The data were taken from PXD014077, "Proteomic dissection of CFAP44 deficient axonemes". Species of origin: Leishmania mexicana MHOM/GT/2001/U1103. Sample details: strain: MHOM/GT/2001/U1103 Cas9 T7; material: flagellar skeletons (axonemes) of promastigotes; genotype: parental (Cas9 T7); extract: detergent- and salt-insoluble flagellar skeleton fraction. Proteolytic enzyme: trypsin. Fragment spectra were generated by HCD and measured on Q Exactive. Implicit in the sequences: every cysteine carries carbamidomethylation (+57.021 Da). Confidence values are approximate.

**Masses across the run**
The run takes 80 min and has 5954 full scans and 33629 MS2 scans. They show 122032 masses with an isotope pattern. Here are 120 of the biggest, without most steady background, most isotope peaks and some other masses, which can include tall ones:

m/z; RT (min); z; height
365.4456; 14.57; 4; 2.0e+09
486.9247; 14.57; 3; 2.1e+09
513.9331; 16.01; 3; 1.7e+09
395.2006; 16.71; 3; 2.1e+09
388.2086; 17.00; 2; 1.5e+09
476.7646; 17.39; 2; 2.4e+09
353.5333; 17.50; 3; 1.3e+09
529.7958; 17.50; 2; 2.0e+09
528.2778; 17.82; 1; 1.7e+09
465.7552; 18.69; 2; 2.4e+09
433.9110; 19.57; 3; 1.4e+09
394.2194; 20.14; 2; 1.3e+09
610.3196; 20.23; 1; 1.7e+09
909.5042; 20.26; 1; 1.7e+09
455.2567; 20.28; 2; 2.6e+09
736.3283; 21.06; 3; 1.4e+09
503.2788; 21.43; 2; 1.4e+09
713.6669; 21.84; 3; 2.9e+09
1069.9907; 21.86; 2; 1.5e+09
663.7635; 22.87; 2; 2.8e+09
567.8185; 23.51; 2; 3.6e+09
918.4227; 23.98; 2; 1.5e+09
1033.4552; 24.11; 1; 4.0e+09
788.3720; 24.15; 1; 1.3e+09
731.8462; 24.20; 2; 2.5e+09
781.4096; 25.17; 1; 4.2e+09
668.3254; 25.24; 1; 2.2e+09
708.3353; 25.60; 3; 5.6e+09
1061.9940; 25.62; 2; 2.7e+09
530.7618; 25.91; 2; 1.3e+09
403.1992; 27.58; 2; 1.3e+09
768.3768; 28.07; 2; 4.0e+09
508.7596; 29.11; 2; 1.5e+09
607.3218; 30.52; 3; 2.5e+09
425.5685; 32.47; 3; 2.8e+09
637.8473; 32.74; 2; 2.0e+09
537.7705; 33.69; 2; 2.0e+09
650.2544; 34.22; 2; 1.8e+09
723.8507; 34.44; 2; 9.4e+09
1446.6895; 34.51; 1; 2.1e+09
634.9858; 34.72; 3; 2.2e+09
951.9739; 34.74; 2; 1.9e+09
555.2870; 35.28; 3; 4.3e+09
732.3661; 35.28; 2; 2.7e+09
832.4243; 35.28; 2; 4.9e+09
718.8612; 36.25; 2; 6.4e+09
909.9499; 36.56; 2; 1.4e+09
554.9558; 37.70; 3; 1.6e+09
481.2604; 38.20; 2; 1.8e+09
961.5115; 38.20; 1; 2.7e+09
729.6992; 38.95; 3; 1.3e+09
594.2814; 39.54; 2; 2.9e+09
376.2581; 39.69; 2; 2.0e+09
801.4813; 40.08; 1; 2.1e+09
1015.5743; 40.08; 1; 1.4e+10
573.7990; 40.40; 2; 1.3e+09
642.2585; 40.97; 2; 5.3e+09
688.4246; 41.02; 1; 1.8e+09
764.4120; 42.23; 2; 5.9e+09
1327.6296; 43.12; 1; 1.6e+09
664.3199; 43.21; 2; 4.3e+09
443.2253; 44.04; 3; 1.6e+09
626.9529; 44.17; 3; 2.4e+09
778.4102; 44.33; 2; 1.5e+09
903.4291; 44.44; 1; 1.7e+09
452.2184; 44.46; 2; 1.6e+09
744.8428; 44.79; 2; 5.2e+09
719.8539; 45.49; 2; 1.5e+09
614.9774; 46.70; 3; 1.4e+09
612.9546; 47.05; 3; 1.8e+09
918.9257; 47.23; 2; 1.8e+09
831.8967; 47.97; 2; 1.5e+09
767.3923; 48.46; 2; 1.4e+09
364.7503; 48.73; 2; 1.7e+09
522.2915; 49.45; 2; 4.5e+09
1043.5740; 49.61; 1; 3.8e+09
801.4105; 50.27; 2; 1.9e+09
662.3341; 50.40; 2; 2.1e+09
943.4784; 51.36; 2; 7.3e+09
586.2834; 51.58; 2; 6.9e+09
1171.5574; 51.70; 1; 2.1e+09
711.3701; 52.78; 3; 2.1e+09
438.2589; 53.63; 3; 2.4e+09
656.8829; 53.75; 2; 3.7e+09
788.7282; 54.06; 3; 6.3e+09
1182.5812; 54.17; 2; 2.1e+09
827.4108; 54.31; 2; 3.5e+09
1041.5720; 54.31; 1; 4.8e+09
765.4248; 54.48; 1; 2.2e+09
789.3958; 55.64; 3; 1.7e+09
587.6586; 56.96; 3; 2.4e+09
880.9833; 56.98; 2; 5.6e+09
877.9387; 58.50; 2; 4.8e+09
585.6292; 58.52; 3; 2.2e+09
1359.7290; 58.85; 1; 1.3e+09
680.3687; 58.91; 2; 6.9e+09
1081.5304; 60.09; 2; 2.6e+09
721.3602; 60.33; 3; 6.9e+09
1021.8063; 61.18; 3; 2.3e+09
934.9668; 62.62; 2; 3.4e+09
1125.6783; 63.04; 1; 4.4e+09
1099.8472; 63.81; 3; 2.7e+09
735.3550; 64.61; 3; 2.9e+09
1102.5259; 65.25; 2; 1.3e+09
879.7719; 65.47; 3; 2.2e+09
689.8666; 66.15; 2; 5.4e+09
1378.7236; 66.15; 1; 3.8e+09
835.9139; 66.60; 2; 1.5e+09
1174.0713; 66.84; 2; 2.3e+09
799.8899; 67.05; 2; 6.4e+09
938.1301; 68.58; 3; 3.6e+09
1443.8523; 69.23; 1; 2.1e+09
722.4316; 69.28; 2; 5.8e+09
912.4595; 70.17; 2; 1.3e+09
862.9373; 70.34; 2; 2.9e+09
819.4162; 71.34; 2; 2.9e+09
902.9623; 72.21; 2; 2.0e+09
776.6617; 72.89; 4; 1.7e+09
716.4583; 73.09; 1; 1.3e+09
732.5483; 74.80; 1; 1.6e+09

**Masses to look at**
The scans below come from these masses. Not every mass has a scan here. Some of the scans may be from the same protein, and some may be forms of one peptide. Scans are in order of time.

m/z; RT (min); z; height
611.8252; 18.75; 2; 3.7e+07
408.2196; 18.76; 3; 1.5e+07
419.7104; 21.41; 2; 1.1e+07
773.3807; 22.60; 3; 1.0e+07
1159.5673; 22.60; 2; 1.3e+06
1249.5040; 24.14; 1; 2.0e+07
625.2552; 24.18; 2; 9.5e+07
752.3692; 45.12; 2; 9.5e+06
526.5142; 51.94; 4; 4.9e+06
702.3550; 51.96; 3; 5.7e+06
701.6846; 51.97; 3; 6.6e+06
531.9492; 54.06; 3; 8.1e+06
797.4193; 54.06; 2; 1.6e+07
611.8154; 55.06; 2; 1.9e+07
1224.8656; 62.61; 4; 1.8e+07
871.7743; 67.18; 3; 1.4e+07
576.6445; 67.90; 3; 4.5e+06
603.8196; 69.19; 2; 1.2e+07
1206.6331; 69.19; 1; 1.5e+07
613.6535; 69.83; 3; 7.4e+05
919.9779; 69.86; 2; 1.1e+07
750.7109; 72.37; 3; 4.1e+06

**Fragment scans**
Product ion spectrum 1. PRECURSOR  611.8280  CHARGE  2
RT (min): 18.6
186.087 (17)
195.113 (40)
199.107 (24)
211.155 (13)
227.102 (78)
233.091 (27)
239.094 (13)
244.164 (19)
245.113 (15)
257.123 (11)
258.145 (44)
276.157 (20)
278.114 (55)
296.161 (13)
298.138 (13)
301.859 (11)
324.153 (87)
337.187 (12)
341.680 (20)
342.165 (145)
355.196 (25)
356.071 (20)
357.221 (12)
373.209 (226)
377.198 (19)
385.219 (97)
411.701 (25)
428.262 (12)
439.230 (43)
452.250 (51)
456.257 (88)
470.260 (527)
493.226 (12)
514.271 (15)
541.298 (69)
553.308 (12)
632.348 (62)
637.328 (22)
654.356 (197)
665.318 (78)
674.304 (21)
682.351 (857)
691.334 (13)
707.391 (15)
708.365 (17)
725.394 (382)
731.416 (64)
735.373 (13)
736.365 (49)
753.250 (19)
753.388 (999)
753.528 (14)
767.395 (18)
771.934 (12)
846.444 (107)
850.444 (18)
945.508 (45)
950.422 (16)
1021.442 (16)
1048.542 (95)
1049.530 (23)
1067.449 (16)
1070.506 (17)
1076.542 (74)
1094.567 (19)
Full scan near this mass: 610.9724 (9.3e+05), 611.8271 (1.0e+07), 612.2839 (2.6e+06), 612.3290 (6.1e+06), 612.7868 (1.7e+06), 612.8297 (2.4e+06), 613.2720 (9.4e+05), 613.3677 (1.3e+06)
Ranking:
- RVEAPEAPPEK: near certain, 99%
From: Serine/threonine-protein kinase (LMXM_25_2340, E9AXW8)
Ion assignments:
195.113: int PP
199.107: int PE-CO
227.102: int PE
258.145: y2-H2O
276.157: y2
298.138: int EAP
324.153: int PPE
341.680: b6²⁺
355.196: y3-H2O
357.221: a3
373.209: y3
377.198: b7²⁺
385.219: b3
428.262: a4
439.230: b4-NH3
452.250: y4-H2O
456.257: b4
470.260: y4
541.298: y5
553.308: b5
654.356: a6
665.318: b6-NH3
682.351: b6
725.394: a7
735.373: b7-H2O
736.365: b7-NH3
753.388: b7
767.395: y7
850.444: b8
1048.542: y10-H2O
1076.542: b10
Likely co-fragmented peptide: YNVDVSQNKR (2+, m/z 611.81): b2 278.114, y5 632.348, y6 731.416, y7 846.444, y8 945.508

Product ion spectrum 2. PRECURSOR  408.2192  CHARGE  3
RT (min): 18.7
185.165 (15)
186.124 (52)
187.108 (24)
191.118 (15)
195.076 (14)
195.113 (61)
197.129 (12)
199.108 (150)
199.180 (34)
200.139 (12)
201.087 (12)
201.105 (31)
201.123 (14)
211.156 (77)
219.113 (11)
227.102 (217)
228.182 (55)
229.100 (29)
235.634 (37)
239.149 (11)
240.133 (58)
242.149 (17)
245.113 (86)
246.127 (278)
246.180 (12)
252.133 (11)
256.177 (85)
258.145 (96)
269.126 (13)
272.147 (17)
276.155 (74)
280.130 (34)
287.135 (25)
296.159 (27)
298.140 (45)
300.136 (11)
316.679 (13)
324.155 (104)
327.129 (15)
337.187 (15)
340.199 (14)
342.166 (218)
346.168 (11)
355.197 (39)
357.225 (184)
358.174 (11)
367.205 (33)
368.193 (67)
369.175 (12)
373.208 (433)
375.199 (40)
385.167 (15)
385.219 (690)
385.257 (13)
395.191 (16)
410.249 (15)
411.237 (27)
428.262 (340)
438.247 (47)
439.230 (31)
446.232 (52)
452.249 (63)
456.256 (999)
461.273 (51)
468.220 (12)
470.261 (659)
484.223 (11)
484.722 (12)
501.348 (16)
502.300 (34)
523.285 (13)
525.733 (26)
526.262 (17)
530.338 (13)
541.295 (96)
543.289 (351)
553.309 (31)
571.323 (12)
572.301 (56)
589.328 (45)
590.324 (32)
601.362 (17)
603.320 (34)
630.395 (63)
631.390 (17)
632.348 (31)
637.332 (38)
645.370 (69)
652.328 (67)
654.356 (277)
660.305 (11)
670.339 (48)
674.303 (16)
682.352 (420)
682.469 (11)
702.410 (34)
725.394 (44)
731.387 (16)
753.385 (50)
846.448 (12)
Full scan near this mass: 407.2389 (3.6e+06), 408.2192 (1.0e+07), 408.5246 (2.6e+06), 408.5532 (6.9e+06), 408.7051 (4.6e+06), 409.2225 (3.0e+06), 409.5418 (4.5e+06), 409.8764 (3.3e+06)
The same neutral mass as scan 1, in a different charge state and at about the same time. Recurring here: that scan's b4, b5, b6, b7, y2, y3, y4 and y5.
Ranking:
- RVEAPEAPPEK: near certain, 99%
From: Serine/threonine-protein kinase (LMXM_25_2340, E9AXW8)
Ion assignments:
187.108: y3²⁺
195.113: int PP
199.108: int PE-CO
201.087: int EA
227.102: int PE
228.182: a2
235.634: y4²⁺
239.149: b2-NH3
256.177: b2
258.145: y2-H2O
276.155: y2
280.130: int EAP-H2O
298.140: int EAP
324.155: int PPE
355.197: y3-H2O
357.225: a3
367.205: b3-H2O
368.193: b3-NH3
369.175: int APEA
373.208: y3
375.199: y7-H2O²⁺
385.219: b3
395.191: int PEAP
428.262: a4
438.247: b4-H2O
439.230: b4-NH3
452.249: y4-H2O
456.256: b4
470.261: y4
523.285: y5-H2O
541.295: y5
553.309: b5
652.328: y6-H2O
654.356: a6
670.339: y6
682.352: b6
725.394: a7
753.385: b7

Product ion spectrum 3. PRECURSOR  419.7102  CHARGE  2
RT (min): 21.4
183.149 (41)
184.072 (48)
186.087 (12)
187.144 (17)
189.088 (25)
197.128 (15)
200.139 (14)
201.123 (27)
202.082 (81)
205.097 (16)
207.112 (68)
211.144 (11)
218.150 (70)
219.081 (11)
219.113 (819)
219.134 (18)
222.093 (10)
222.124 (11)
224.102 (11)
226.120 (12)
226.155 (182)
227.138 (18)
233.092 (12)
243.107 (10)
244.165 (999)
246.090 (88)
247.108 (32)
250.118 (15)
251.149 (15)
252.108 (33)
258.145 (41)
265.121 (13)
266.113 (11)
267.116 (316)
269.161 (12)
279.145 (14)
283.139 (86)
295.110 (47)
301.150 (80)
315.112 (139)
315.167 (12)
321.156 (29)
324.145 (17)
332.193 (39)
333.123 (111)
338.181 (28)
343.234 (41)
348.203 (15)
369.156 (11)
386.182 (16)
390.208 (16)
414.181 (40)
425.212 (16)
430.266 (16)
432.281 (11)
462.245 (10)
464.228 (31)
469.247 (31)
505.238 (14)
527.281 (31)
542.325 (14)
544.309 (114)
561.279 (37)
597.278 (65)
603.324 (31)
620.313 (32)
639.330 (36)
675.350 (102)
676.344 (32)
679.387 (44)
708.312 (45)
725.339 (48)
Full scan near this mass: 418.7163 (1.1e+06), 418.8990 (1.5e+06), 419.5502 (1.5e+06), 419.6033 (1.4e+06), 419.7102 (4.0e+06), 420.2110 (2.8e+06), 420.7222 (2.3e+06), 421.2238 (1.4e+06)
Ranking:
- YMNSVPK: near certain, 98%
From: Serine/threonine-protein kinase (LMXM_25_2340, E9AXW8)
Ion assignments:
226.155: y2-H2O
227.138: y2-NH3
244.165: y2
267.116: a2
283.139: int NSV-H2O
295.110: b2
301.150: int NSV
315.112: int MNS-H2O
333.123: int MNS
338.181: y6²⁺
343.234: y3
430.266: y4
527.281: y5-NH3
544.309: y5
675.350: y6

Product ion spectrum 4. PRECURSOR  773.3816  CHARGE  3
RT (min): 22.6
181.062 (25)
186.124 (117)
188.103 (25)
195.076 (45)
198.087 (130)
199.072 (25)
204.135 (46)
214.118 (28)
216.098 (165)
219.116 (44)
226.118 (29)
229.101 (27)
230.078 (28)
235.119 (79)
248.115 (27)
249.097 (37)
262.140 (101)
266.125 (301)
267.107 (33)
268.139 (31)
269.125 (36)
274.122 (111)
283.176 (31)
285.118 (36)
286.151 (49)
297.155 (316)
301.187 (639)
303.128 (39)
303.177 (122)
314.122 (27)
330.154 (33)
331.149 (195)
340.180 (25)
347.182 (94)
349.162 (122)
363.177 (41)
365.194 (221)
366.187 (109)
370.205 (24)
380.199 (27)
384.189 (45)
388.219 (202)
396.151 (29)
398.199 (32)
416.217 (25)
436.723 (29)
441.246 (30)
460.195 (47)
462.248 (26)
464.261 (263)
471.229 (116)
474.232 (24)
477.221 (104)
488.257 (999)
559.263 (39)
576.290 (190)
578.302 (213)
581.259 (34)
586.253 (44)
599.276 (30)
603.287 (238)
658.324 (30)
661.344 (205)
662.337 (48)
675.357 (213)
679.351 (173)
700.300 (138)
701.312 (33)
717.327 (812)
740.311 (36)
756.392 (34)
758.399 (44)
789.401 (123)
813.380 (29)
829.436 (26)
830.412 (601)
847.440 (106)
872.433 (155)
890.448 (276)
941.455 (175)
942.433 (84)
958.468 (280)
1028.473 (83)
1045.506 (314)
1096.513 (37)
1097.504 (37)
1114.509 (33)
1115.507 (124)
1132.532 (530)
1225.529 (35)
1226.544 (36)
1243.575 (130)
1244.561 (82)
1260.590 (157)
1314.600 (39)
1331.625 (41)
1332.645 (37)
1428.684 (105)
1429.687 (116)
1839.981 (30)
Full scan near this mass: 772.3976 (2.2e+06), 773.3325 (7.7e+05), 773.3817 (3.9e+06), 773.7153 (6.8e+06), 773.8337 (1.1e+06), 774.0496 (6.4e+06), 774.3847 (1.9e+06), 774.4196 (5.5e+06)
Ranking:
- NPHQVVNTPAQSSQLNDGQQR: near certain, 99%
From: Serine/threonine-protein kinase (LMXM_25_2340, E9AXW8)
Ion assignments:
186.124: int VN-CO
188.103: int NT-CO
195.076: b2-NH3
198.087: int NT-H2O
214.118: int VN
216.098: int NT
230.078: int ND
235.119: int PH
266.125: int HQ
285.118: int QSS-H2O
286.151: y2-NH3
297.155: int PAQ
303.128: int QSS
303.177: y2
331.149: b3-H2O
349.162: b3
363.177: int PHQ
365.194: int HQV
384.189: int NTPA
416.217: int SSQL
436.723: b8-H2O²⁺
441.246: int QVVN
460.195: b4-NH3
462.248: int PHQV
464.261: int HQVV
471.229: y4-NH3
477.221: b4
488.257: y4
559.263: b5-NH3
576.290: b5
586.253: y5-NH3
599.276: int PAQSSQ
603.287: y5
675.357: b6
700.300: y6-NH3
717.327: y6
789.401: b7
813.380: y7-NH3
830.412: y7
872.433: b8-H2O
890.448: b8
958.468: y8
1028.473: y9-NH3
1045.506: y9
1115.507: y10-NH3
1132.532: y10
1243.575: y11-NH3
1260.590: y11
1314.600: y12-NH3
1331.625: y12
1428.684: y13
1429.687: y13 isotope

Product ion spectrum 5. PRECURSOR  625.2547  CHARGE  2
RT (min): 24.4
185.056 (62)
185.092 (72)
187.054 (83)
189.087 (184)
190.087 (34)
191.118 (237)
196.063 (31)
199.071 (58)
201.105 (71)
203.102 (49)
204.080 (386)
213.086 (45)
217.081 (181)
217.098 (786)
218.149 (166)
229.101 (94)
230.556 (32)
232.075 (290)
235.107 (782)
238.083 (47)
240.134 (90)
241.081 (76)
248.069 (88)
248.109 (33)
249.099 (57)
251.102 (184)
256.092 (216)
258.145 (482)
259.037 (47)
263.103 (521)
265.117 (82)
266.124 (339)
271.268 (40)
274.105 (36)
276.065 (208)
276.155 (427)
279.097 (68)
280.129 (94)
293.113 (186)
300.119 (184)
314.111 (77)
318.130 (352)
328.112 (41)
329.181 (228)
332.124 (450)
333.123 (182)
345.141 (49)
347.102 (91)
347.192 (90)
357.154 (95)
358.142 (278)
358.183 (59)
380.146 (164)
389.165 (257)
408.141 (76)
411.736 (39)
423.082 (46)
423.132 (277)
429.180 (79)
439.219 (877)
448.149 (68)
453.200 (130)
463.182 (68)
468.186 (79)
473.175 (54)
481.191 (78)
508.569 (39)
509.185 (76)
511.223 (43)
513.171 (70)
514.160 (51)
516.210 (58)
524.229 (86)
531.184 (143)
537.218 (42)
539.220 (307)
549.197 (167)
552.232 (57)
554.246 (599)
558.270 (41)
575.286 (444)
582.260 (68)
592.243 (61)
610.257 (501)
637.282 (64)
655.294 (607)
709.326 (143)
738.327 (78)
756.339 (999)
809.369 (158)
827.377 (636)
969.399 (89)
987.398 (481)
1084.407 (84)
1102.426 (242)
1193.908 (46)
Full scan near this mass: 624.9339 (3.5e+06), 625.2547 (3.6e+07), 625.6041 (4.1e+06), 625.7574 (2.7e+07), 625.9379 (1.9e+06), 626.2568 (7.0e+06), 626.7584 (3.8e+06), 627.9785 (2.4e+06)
Ranking:
- FDCATTDYEK: near certain, 99%
From: Putative 40S ribosomal protein S15A (LMXM_08_29_1800, E9ALP4)
Ion assignments:
185.092: int TT-H2O
189.087: int TD-CO
199.071: int TD-H2O
203.102: int TT
204.080: int CA-CO
217.081: int TD
232.075: int CA
235.107: a2
248.069: int DC-CO
251.102: int DY-CO
258.145: y2-H2O
263.103: b2
265.117: int YE-CO
276.065: int DC
276.155: y2
279.097: int DY
293.113: int YE
300.119: int TTD-H2O
318.130: int TTD
333.123: int CAT
347.102: int DCA
380.146: int TDY
389.165: int ATTD
408.141: int DYE
423.132: b3
439.219: y3
448.149: int DCAT
481.191: int TTDY
509.185: int TDYE
537.218: y4-NH3
554.246: y4
637.282: y5-H2O
655.294: y5
738.327: y6-H2O
756.339: y6
809.369: y7-H2O
827.377: y7
969.399: y8-H2O
987.398: y8
1102.426: y9

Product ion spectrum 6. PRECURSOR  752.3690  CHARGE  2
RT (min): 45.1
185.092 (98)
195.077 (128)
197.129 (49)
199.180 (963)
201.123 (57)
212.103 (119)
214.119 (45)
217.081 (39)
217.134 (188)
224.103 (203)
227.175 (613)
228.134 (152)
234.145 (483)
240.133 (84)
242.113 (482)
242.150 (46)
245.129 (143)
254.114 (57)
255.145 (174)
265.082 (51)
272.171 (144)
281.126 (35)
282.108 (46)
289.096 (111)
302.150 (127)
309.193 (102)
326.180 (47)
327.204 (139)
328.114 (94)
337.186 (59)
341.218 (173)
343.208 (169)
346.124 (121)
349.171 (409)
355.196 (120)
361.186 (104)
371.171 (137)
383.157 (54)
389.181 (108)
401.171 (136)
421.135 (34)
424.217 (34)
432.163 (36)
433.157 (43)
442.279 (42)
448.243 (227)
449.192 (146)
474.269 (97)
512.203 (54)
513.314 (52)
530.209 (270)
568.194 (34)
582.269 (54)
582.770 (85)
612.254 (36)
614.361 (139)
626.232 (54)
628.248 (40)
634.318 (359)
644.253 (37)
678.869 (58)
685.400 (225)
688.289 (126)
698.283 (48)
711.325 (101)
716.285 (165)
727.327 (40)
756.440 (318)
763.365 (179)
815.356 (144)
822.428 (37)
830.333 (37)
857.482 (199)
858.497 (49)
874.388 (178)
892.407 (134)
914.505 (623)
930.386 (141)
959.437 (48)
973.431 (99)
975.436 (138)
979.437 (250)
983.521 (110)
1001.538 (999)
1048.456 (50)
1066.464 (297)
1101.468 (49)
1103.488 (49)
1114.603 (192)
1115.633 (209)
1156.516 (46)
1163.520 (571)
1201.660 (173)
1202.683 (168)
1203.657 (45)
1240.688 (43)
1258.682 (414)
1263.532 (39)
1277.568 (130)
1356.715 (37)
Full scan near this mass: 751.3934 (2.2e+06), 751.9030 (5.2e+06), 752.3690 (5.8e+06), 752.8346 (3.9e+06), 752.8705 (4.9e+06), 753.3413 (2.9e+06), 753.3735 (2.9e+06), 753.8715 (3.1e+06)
Ranking:
- LLNPSSEEWVDSK: near certain, 99%
From: V-type proton ATPase subunit H (LMXM_21_1340, E9AVB9)
Ion assignments:
199.180: a2
227.175: b2
234.145: y2
328.114: int SEE-H2O
341.218: b3
346.124: int SEE
349.171: y3
433.157: int SSEE
448.243: y4
530.209: int PSSEE
582.269: y10²⁺
634.318: y5
716.285: int PSSEEW
763.365: y6
874.388: y7-H2O
892.407: y7
979.437: y8
1048.456: y9-H2O
1066.464: y9
1163.520: y10
1277.568: y11
Likely co-fragmented peptide: FPGSLSGTAATAVAPR (2+, m/z 751.90): b2 245.129, y2 272.171, b3 302.150, y3 343.208, b4 389.181, y4 442.279, y5 513.314, y6 614.361, y7 685.400, y8 756.440, y9 857.482, y10 914.505, y11 1001.538, y13 1201.660, y14 1258.682

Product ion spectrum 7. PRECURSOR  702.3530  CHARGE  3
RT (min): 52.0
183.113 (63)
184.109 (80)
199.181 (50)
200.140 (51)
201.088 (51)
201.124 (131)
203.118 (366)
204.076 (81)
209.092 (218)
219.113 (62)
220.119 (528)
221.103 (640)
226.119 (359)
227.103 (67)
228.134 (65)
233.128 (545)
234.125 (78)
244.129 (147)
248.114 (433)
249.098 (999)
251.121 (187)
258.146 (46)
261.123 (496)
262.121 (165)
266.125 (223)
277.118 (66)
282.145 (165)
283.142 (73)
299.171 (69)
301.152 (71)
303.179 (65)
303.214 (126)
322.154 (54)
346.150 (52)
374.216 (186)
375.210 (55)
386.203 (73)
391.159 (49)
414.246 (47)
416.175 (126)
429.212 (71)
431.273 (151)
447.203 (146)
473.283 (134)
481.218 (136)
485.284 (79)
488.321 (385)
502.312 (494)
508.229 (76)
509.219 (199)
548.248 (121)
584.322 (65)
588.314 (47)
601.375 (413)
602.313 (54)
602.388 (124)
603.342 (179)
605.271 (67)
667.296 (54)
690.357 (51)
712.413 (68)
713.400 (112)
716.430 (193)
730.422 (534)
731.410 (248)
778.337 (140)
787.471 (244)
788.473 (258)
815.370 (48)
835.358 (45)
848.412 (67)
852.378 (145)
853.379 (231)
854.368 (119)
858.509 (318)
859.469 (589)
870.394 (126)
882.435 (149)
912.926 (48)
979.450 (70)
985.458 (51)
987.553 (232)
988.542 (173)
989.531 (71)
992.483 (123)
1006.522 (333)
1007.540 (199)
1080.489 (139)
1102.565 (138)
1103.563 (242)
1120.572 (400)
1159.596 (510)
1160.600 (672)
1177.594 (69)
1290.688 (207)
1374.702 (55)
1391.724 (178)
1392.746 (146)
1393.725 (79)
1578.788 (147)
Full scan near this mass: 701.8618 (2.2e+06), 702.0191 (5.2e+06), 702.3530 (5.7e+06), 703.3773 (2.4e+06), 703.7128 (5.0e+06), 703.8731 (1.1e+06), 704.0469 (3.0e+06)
Ranking:
- QHPYWTGINFEEVAQRK via the M+2 peak: near certain, 99%
From: Serine/threonine-protein kinase (LMXM_25_2340, E9AXW8)
Ion assignments:
248.114: b2-H2O
249.098: b2-NH3
266.125: b2
299.171: int VAQ
303.214: y2
346.150: b3-NH3
386.203: int TGIN
391.159: int NFE
414.246: y3-NH3
431.273: y3
447.203: int PYW
485.284: y4-NH3
502.312: y4
508.229: b4-H2O
509.219: b4-NH3
548.248: int PYWT
601.375: y5
605.271: int PYWTG
712.413: y6-H2O
713.400: y6-NH3
730.422: y6
852.378: b7-H2O
853.379: b7-NH3
859.469: y7
870.394: b7
1006.522: y8
1080.489: b9-NH3
1102.565: y9-H2O
1103.563: y9-NH3
1120.572: y9
1290.688: y11
1374.702: y12-NH3
1391.724: y12

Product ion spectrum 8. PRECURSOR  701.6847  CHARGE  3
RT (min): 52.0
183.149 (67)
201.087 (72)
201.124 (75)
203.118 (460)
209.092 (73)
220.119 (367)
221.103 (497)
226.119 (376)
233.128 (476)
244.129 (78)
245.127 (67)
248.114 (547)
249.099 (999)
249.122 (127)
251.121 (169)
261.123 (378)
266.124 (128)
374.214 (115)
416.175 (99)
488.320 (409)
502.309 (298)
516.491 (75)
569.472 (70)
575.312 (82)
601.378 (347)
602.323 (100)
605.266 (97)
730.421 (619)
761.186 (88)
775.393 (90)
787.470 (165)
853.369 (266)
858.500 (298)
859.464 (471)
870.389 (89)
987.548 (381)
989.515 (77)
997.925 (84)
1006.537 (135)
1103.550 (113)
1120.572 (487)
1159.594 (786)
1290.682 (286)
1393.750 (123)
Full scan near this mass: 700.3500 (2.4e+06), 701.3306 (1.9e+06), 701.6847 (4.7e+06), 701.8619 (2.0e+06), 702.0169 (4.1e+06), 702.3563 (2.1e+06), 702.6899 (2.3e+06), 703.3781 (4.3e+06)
Ranking:
- QHPYWTGINFEEVAQRK: near certain, 99%
From: Serine/threonine-protein kinase (LMXM_25_2340, E9AXW8)
Ion assignments:
233.128: int PY-CO
248.114: b2-H2O
249.099: b2-NH3
261.123: int PY
266.124: b2
502.309: y4
601.378: y5
730.421: y6
853.369: b7-NH3
859.464: y7
870.389: b7
989.515: y8-NH3
1006.537: y8
1103.550: y9-NH3
1120.572: y9
1290.682: y11
Likely co-fragmented peptide: DKGDEAALDSLLR (2+, m/z 701.86): b2 244.129, b4 416.175, y4 488.320, y7 787.470, y8 858.500, y9 987.548, y11 1159.594

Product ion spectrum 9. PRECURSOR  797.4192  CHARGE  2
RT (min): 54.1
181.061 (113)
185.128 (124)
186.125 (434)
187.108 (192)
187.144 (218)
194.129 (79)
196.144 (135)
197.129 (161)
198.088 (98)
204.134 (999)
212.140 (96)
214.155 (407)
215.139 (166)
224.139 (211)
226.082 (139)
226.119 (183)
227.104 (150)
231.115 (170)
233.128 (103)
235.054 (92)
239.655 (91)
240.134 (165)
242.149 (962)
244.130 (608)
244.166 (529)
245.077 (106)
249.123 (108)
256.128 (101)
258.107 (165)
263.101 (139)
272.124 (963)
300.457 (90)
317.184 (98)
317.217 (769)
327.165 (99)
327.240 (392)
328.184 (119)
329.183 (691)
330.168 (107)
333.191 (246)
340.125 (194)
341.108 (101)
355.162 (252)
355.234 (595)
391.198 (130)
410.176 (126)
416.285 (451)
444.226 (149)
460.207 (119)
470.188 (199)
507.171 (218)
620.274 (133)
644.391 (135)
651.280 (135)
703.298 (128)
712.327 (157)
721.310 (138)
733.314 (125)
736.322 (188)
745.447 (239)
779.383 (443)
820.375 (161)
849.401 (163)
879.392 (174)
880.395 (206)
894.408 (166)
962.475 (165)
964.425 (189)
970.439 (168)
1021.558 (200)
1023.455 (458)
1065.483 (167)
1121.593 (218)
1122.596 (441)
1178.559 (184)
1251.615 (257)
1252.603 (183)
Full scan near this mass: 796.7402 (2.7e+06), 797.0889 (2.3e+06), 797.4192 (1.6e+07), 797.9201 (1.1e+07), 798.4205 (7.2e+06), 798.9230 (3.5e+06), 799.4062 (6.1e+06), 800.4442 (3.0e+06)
Ranking:
- LTKDDFETLDVLGK: near certain, 99%
From: Serine/threonine-protein kinase (LMXM_25_2340, E9AXW8)
Ion assignments:
186.125: y2-H2O
187.108: y2-NH3
187.144: a2
197.129: b2-H2O
204.134: y2
215.139: b2
317.217: y3
328.184: int LDV
330.168: int TLD
416.285: y4
460.207: int TKDD
507.171: int DDFE
644.391: y6
745.447: y7
849.401: b7
1021.558: y9
1178.559: b10
1251.615: y11

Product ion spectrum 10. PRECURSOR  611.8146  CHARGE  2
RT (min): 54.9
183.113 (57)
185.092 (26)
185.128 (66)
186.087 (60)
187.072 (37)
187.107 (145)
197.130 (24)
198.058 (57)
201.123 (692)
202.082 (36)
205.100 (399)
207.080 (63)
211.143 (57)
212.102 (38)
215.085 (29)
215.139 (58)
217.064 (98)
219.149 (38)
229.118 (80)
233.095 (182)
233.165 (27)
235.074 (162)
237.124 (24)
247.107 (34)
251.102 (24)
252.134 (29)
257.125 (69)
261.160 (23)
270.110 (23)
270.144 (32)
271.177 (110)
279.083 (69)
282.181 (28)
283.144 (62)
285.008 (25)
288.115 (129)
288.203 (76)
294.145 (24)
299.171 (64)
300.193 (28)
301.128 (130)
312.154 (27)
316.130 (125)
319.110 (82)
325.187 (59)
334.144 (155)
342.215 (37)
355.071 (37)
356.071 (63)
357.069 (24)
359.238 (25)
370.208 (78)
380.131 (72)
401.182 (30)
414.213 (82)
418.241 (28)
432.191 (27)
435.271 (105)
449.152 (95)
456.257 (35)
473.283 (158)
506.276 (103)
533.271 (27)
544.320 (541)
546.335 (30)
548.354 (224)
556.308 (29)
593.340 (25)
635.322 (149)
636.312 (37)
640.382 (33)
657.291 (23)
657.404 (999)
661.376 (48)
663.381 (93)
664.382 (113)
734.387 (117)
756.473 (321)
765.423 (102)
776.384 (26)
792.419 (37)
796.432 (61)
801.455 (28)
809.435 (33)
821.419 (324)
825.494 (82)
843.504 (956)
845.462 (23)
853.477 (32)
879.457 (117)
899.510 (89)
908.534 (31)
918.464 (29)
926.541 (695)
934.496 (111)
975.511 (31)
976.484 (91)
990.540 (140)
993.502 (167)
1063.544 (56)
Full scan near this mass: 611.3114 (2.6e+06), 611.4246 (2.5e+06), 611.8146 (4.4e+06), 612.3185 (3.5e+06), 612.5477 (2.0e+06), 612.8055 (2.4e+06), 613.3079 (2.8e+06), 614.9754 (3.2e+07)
Ranking:
- TMM[Oxidation]SVLANALR: very likely, 90%
From: Putative 40S ribosomal protein S15A (LMXM_08_29_1800, E9ALP4)
Ion assignments:
205.100: a2
215.085: b2-H2O
233.095: b2
257.125: int ANA
271.177: y2-NH3
282.181: int SVL-H2O
288.203: y2
299.171: int LAN
300.193: int SVL
316.130: b3-CH4SO
334.144: int M[Oxidation]SV
342.215: y3-NH3
359.238: y3
370.208: int LANA
380.131: b3
449.152: b4-H2O
456.257: y4-NH3
473.283: y4
544.320: y5
640.382: y6-NH3
657.404: y6
756.473: y7
825.494: y8-H2O
843.504: y8
926.541: y9-CH4SO
990.540: y9

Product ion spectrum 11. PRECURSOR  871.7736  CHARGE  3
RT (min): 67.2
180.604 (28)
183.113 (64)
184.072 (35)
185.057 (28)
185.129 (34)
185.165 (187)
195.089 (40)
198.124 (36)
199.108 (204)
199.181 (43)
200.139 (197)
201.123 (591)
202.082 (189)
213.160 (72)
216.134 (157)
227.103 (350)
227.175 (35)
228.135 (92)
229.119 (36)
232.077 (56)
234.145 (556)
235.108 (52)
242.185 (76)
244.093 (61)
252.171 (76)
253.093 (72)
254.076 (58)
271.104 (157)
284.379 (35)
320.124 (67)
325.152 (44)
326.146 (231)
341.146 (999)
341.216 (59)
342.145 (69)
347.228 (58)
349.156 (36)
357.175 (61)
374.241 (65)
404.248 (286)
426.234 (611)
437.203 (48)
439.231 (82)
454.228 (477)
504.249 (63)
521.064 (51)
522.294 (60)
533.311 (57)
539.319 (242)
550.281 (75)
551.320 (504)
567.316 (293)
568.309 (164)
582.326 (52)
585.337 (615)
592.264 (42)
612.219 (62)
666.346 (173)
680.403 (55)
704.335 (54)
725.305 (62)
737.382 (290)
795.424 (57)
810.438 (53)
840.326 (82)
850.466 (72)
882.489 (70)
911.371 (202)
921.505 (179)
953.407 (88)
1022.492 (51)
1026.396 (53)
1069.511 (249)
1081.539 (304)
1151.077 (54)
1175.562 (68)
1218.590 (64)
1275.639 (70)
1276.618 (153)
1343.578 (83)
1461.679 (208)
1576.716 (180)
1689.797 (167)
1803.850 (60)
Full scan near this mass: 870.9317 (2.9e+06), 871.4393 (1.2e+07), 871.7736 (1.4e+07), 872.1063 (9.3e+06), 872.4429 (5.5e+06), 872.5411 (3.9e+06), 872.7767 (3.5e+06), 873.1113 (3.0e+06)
Ranking:
- DLKPENILLDGEGHCALADFGLSK via the M+1 peak: near certain, 98%
From: Serine/threonine-protein kinase (LMXM_25_2340, E9AXW8)
Ion assignments:
201.123: a2
216.134: y2-H2O
229.119: b2
234.145: y2
244.093: int GEG
320.124: int DFG
341.146: int PEN
341.216: int NIL
347.228: y3
357.175: int ENI
404.248: y4
454.228: int PENI
533.311: y5-H2O
551.320: y5
567.316: b10-H2O²⁺
666.346: y6
680.403: int PENILL
737.382: y7
810.438: b7
850.466: y8
921.505: y9
1022.492: b19-H2O²⁺
1081.539: y10
1218.590: y11
1461.679: y14
1576.716: y15
1689.797: y16

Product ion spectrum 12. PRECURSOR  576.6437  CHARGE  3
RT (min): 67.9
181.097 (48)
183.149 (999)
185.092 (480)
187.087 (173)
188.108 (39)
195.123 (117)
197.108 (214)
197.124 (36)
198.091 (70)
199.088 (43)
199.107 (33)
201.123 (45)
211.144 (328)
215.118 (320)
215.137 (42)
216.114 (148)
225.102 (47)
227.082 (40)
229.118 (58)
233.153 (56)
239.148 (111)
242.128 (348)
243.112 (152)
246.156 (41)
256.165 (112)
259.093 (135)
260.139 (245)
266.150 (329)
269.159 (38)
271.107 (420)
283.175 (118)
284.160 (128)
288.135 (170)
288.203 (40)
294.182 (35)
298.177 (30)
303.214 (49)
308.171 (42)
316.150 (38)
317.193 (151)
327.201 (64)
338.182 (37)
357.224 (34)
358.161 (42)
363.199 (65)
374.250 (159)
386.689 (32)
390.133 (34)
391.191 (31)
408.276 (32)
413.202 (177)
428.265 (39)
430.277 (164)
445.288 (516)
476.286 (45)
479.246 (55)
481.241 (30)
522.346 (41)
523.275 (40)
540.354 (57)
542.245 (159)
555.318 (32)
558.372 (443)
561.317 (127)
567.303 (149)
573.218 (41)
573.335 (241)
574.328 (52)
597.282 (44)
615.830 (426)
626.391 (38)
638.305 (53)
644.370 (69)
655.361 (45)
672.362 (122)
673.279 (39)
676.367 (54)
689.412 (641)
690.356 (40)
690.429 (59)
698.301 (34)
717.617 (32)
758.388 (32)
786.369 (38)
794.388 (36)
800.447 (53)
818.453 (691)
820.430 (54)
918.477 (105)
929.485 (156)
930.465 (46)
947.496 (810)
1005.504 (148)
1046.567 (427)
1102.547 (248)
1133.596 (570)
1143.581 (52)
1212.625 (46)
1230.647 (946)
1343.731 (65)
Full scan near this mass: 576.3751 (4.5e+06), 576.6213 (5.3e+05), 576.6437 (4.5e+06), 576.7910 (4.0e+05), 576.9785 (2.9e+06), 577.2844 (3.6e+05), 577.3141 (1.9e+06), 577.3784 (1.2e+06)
Ranking:
- WTPLPSVEEMLAARK: near certain, 99%
From: Serine/threonine-protein kinase (LMXM_25_2340, E9AXW8)
Ion assignments:
181.097: int TP-H2O
183.149: int PL-CO
185.092: int PS
199.107: int TP
201.123: int VE-CO
211.144: int PL
229.118: int VE
256.165: int LAA
259.093: int EE
260.139: a2
266.150: int PSV-H2O
284.160: int PSV
288.135: b2
298.177: int LPS
303.214: y2
316.150: int SVE
357.224: y3-NH3
358.161: int VEE
374.250: y3
390.133: int EEM
413.202: int PSVE
428.265: y4-NH3
445.288: y4
542.245: int PSVEE
558.372: y5
567.303: y10²⁺
615.830: y11²⁺
689.412: y6
800.447: y7-H2O
818.453: y7
929.485: y8-H2O
930.465: y8-NH3
947.496: y8
1046.567: y9
1133.596: y10
1230.647: y11
1343.731: y12

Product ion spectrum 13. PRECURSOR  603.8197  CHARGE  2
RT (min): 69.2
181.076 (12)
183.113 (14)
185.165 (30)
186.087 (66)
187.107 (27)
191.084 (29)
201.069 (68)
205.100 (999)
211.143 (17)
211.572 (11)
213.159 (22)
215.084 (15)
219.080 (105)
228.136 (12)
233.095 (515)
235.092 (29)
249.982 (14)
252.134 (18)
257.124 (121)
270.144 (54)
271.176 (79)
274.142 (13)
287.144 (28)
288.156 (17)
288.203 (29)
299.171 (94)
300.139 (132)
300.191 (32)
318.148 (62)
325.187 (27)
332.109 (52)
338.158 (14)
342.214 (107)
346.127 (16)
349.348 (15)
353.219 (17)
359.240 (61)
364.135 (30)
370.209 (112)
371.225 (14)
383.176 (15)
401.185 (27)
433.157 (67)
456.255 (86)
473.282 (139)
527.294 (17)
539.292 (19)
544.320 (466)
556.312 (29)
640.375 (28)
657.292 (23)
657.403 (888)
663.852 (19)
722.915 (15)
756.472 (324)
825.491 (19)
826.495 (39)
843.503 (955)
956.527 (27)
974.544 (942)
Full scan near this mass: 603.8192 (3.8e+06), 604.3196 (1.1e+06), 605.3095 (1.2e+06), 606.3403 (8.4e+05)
Relative to scan 10, the neutral mass is about 15.99 Da lighter. Shared peaks include that scan's b2, y2, y3, y4, y5, y6, y7 and y8. Moved by the same mass: that scan's b3 to 364.135, y9 to 974.544.
Ranking:
- TMMSVLANALR: near certain, 99%
From: Putative 40S ribosomal protein S15A (LMXM_08_29_1800, E9ALP4)
Ion assignments:
185.165: int VL-CO
186.087: int AN
187.107: int SV
191.084: int MS-CO
201.069: int MS-H2O
205.100: a2
213.159: int VL
215.084: b2-H2O
219.080: int MS
233.095: b2
257.124: int ANA
271.176: y2-NH3
288.203: y2
299.171: int LAN
300.139: int MSV-H2O
300.191: int SVL
318.148: int MSV
342.214: y3-NH3
346.127: b3-H2O
359.240: y3
364.135: b3
370.209: int LANA
433.157: b4-H2O
456.255: y4-NH3
473.282: y4
527.294: y5-NH3
544.320: y5
640.375: y6-NH3
657.403: y6
756.472: y7
825.491: y8-H2O
843.503: y8
956.527: y9-H2O
974.544: y9

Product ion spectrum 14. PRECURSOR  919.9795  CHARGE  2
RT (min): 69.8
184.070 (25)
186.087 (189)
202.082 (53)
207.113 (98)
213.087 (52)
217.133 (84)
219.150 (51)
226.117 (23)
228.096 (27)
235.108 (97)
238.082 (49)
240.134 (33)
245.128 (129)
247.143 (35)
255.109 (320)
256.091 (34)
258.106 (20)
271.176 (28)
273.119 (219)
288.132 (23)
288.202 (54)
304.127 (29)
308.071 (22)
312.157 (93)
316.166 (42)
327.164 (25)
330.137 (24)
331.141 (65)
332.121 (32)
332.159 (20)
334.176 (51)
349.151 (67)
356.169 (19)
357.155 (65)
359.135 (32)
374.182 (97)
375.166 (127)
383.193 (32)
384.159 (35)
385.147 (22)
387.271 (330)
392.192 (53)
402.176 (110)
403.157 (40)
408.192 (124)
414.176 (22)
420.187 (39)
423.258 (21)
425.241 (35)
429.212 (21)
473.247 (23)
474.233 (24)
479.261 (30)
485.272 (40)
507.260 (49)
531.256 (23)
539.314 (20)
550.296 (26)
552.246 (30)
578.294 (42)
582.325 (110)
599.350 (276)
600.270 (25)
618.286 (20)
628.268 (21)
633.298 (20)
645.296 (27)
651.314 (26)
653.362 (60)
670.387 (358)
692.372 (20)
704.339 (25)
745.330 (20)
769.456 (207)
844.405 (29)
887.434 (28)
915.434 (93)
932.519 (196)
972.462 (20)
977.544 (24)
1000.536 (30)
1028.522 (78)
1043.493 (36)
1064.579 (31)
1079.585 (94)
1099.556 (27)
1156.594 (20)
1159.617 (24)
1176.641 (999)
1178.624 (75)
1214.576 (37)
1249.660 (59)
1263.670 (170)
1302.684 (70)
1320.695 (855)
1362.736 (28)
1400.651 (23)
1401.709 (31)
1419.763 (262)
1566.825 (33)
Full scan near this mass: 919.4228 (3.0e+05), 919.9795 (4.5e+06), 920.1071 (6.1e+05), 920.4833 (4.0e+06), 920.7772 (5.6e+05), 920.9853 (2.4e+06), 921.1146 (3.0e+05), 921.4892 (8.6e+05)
Ranking:
- ANSFVGSPFYVAPDVLR: near certain, 99%
From: Serine/threonine-protein kinase (LMXM_25_2340, E9AXW8)
Ion assignments:
184.070: int NS-H2O
186.087: b2
202.082: int NS
207.113: int SF-CO
213.087: int PD
219.150: int FV-CO
235.108: int SF
245.128: a3
247.143: int FV
255.109: b3-H2O
256.091: b3-NH3
271.176: y2-NH3
273.119: b3
288.202: y2
312.157: int PDV
316.166: int SFV-H2O
331.141: int NSF-H2O
332.159: int SPF
334.176: int SFV
349.151: int NSF
383.193: int VAPD
387.271: y3
392.192: a4
402.176: b4-H2O
403.157: b4-NH3
408.192: int PFY
420.187: b4
425.241: int PDVL
485.272: y4-NH3
507.260: int PFYV
578.294: int PFYVA
582.325: y5-NH3
599.350: y5
645.296: b7-H2O
653.362: y6-NH3
670.387: y6
769.456: y7
932.519: y8
1079.585: y9
1159.617: y10-NH3
1176.641: y10
1263.670: y11
1302.684: y12-H2O
1320.695: y12
1419.763: y13
1566.825: y14
Likely co-fragmented peptide: ACEIRDVAIADGEMAIAEEQYYIK (3+, m/z 920.11): y3 423.258, b6 745.330, b8 915.434, y7 972.462, b9 1028.522, b10 1099.556, y9 1156.594, b11 1214.576, b13 1400.651

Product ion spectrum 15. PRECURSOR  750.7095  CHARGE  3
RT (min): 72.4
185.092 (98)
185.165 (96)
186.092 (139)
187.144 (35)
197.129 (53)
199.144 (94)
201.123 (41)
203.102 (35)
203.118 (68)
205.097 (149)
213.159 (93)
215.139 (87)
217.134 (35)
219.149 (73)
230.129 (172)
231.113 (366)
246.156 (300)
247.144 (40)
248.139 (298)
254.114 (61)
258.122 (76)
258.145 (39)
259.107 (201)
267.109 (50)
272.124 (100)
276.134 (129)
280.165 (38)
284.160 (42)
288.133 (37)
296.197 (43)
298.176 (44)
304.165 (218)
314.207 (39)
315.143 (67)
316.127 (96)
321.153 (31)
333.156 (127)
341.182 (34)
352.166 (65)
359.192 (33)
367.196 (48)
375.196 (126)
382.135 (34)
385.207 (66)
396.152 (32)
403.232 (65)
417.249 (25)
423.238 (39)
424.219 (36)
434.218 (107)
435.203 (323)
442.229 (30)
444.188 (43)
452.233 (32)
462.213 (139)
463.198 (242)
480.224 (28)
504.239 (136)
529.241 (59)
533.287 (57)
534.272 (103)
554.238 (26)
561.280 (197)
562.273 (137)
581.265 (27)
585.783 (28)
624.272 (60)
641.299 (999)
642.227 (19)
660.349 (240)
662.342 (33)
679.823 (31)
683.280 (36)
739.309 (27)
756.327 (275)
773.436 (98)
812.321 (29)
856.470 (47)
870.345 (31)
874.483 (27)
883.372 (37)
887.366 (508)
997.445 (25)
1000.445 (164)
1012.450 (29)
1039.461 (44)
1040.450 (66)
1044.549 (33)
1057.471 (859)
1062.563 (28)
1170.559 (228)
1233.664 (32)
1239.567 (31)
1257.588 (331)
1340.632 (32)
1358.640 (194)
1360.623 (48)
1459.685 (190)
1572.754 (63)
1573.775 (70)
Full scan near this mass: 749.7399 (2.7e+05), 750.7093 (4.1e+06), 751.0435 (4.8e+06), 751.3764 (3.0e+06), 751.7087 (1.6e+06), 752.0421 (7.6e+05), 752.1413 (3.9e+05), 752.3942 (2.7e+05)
Ranking:
- QFGFVVLTTSLGIMDHEEAR: near certain, 99%
From: Putative 40S ribosomal protein S15A (LMXM_08_29_1800, E9ALP4)
Ion assignments:
185.092: int TT-H2O
185.165: int VL-CO
187.144: int LT-CO
197.129: int LT-H2O
199.144: int VV
201.123: int SL
203.102: int TT
205.097: int FG
213.159: int VL
215.139: int LT
219.149: int FV-CO
246.156: y2
247.144: int FV
248.139: a2
258.122: b2-H2O
258.145: int SLG
259.107: b2-NH3
267.109: int HE
276.134: b2
296.197: int VLT-H2O
304.165: int GFV
314.207: int VLT
315.143: b3-H2O
316.127: b3-NH3
321.153: y5²⁺
333.156: b3
352.166: int FGF
359.192: int TSLG
375.196: y3
382.135: int DHE
396.152: int HEE
403.232: int GFVV
444.188: y7²⁺
462.213: b4-H2O
463.198: b4-NH3
480.224: b4
504.239: y4
529.241: y9²⁺
561.280: b5-H2O
585.783: y10²⁺
624.272: y5-NH3
641.299: y5
660.349: b6-H2O
679.823: y12²⁺
756.327: y6
773.436: b7-H2O
870.345: y7-NH3
874.483: b8-H2O
887.366: y7
1000.445: y8
1039.461: y9-H2O
1040.450: y9-NH3
1057.471: y9
1062.563: b10-H2O
1170.559: y10
1239.567: y11-H2O
1257.588: y11
1340.632: y12-H2O
1358.640: y12
1459.685: y13
1572.754: y14

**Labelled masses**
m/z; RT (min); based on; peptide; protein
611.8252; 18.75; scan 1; RVEAPEAPPEK; Serine/threonine-protein kinase (E9AXW8)
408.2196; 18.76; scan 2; RVEAPEAPPEK; Serine/threonine-protein kinase (E9AXW8)
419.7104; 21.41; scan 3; YMNSVPK; Serine/threonine-protein kinase (E9AXW8)
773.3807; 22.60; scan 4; NPHQVVNTPAQSSQLNDGQQR; Serine/threonine-protein kinase (E9AXW8)
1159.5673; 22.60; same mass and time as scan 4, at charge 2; NPHQVVNTPAQSSQLNDGQQR; Serine/threonine-protein kinase (E9AXW8)
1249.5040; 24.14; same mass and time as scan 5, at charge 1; FDCATTDYEK; Putative 40S ribosomal protein S15A (E9ALP4)
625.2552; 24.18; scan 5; FDCATTDYEK; Putative 40S ribosomal protein S15A (E9ALP4)
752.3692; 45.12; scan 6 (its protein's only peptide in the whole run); LLNPSSEEWVDSK; V-type proton ATPase subunit H (E9AVB9) (rests on one peptide)
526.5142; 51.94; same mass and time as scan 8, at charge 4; QHPYWTGINFEEVAQRK; Serine/threonine-protein kinase (E9AXW8)
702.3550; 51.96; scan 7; QHPYWTGINFEEVAQRK via the M+2 peak; Serine/threonine-protein kinase (E9AXW8)
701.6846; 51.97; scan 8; QHPYWTGINFEEVAQRK; Serine/threonine-protein kinase (E9AXW8)
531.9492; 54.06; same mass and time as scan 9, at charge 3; LTKDDFETLDVLGK; Serine/threonine-protein kinase (E9AXW8)
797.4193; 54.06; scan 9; LTKDDFETLDVLGK; Serine/threonine-protein kinase (E9AXW8)
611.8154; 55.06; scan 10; TMM[Oxidation]SVLANALR; Putative 40S ribosomal protein S15A (E9ALP4)
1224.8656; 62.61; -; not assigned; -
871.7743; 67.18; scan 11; DLKPENILLDGEGHCALADFGLSK via the M+1 peak; Serine/threonine-protein kinase (E9AXW8)
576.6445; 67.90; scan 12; WTPLPSVEEMLAARK; Serine/threonine-protein kinase (E9AXW8)
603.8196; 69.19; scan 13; TMMSVLANALR; Putative 40S ribosomal protein S15A (E9ALP4)
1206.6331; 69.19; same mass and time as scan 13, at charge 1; TMMSVLANALR; Putative 40S ribosomal protein S15A (E9ALP4)
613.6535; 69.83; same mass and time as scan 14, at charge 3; ANSFVGSPFYVAPDVLR; Serine/threonine-protein kinase (E9AXW8)
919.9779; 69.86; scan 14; ANSFVGSPFYVAPDVLR; Serine/threonine-protein kinase (E9AXW8)
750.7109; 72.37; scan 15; QFGFVVLTTSLGIMDHEEAR; Putative 40S ribosomal protein S15A (E9ALP4)

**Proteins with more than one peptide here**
- Scans 1, 2, 3, 4, 7, 8, 9, 11, 12 and 14: 8 peptides of Serine/threonine-protein kinase (LMXM_25_2340, E9AXW8). These scans cover residues 30-54, 134-140, 171-194, 210-226, 305-321, 327-341 and 353-373 of its 389 residues.
- Scans 5, 10, 13 and 15: 3 peptides of Putative 40S ribosomal protein S15A (LMXM_08_29_1800, E9ALP4). These scans cover residues 2-12, 79-88 and 98-117 of its 130 residues.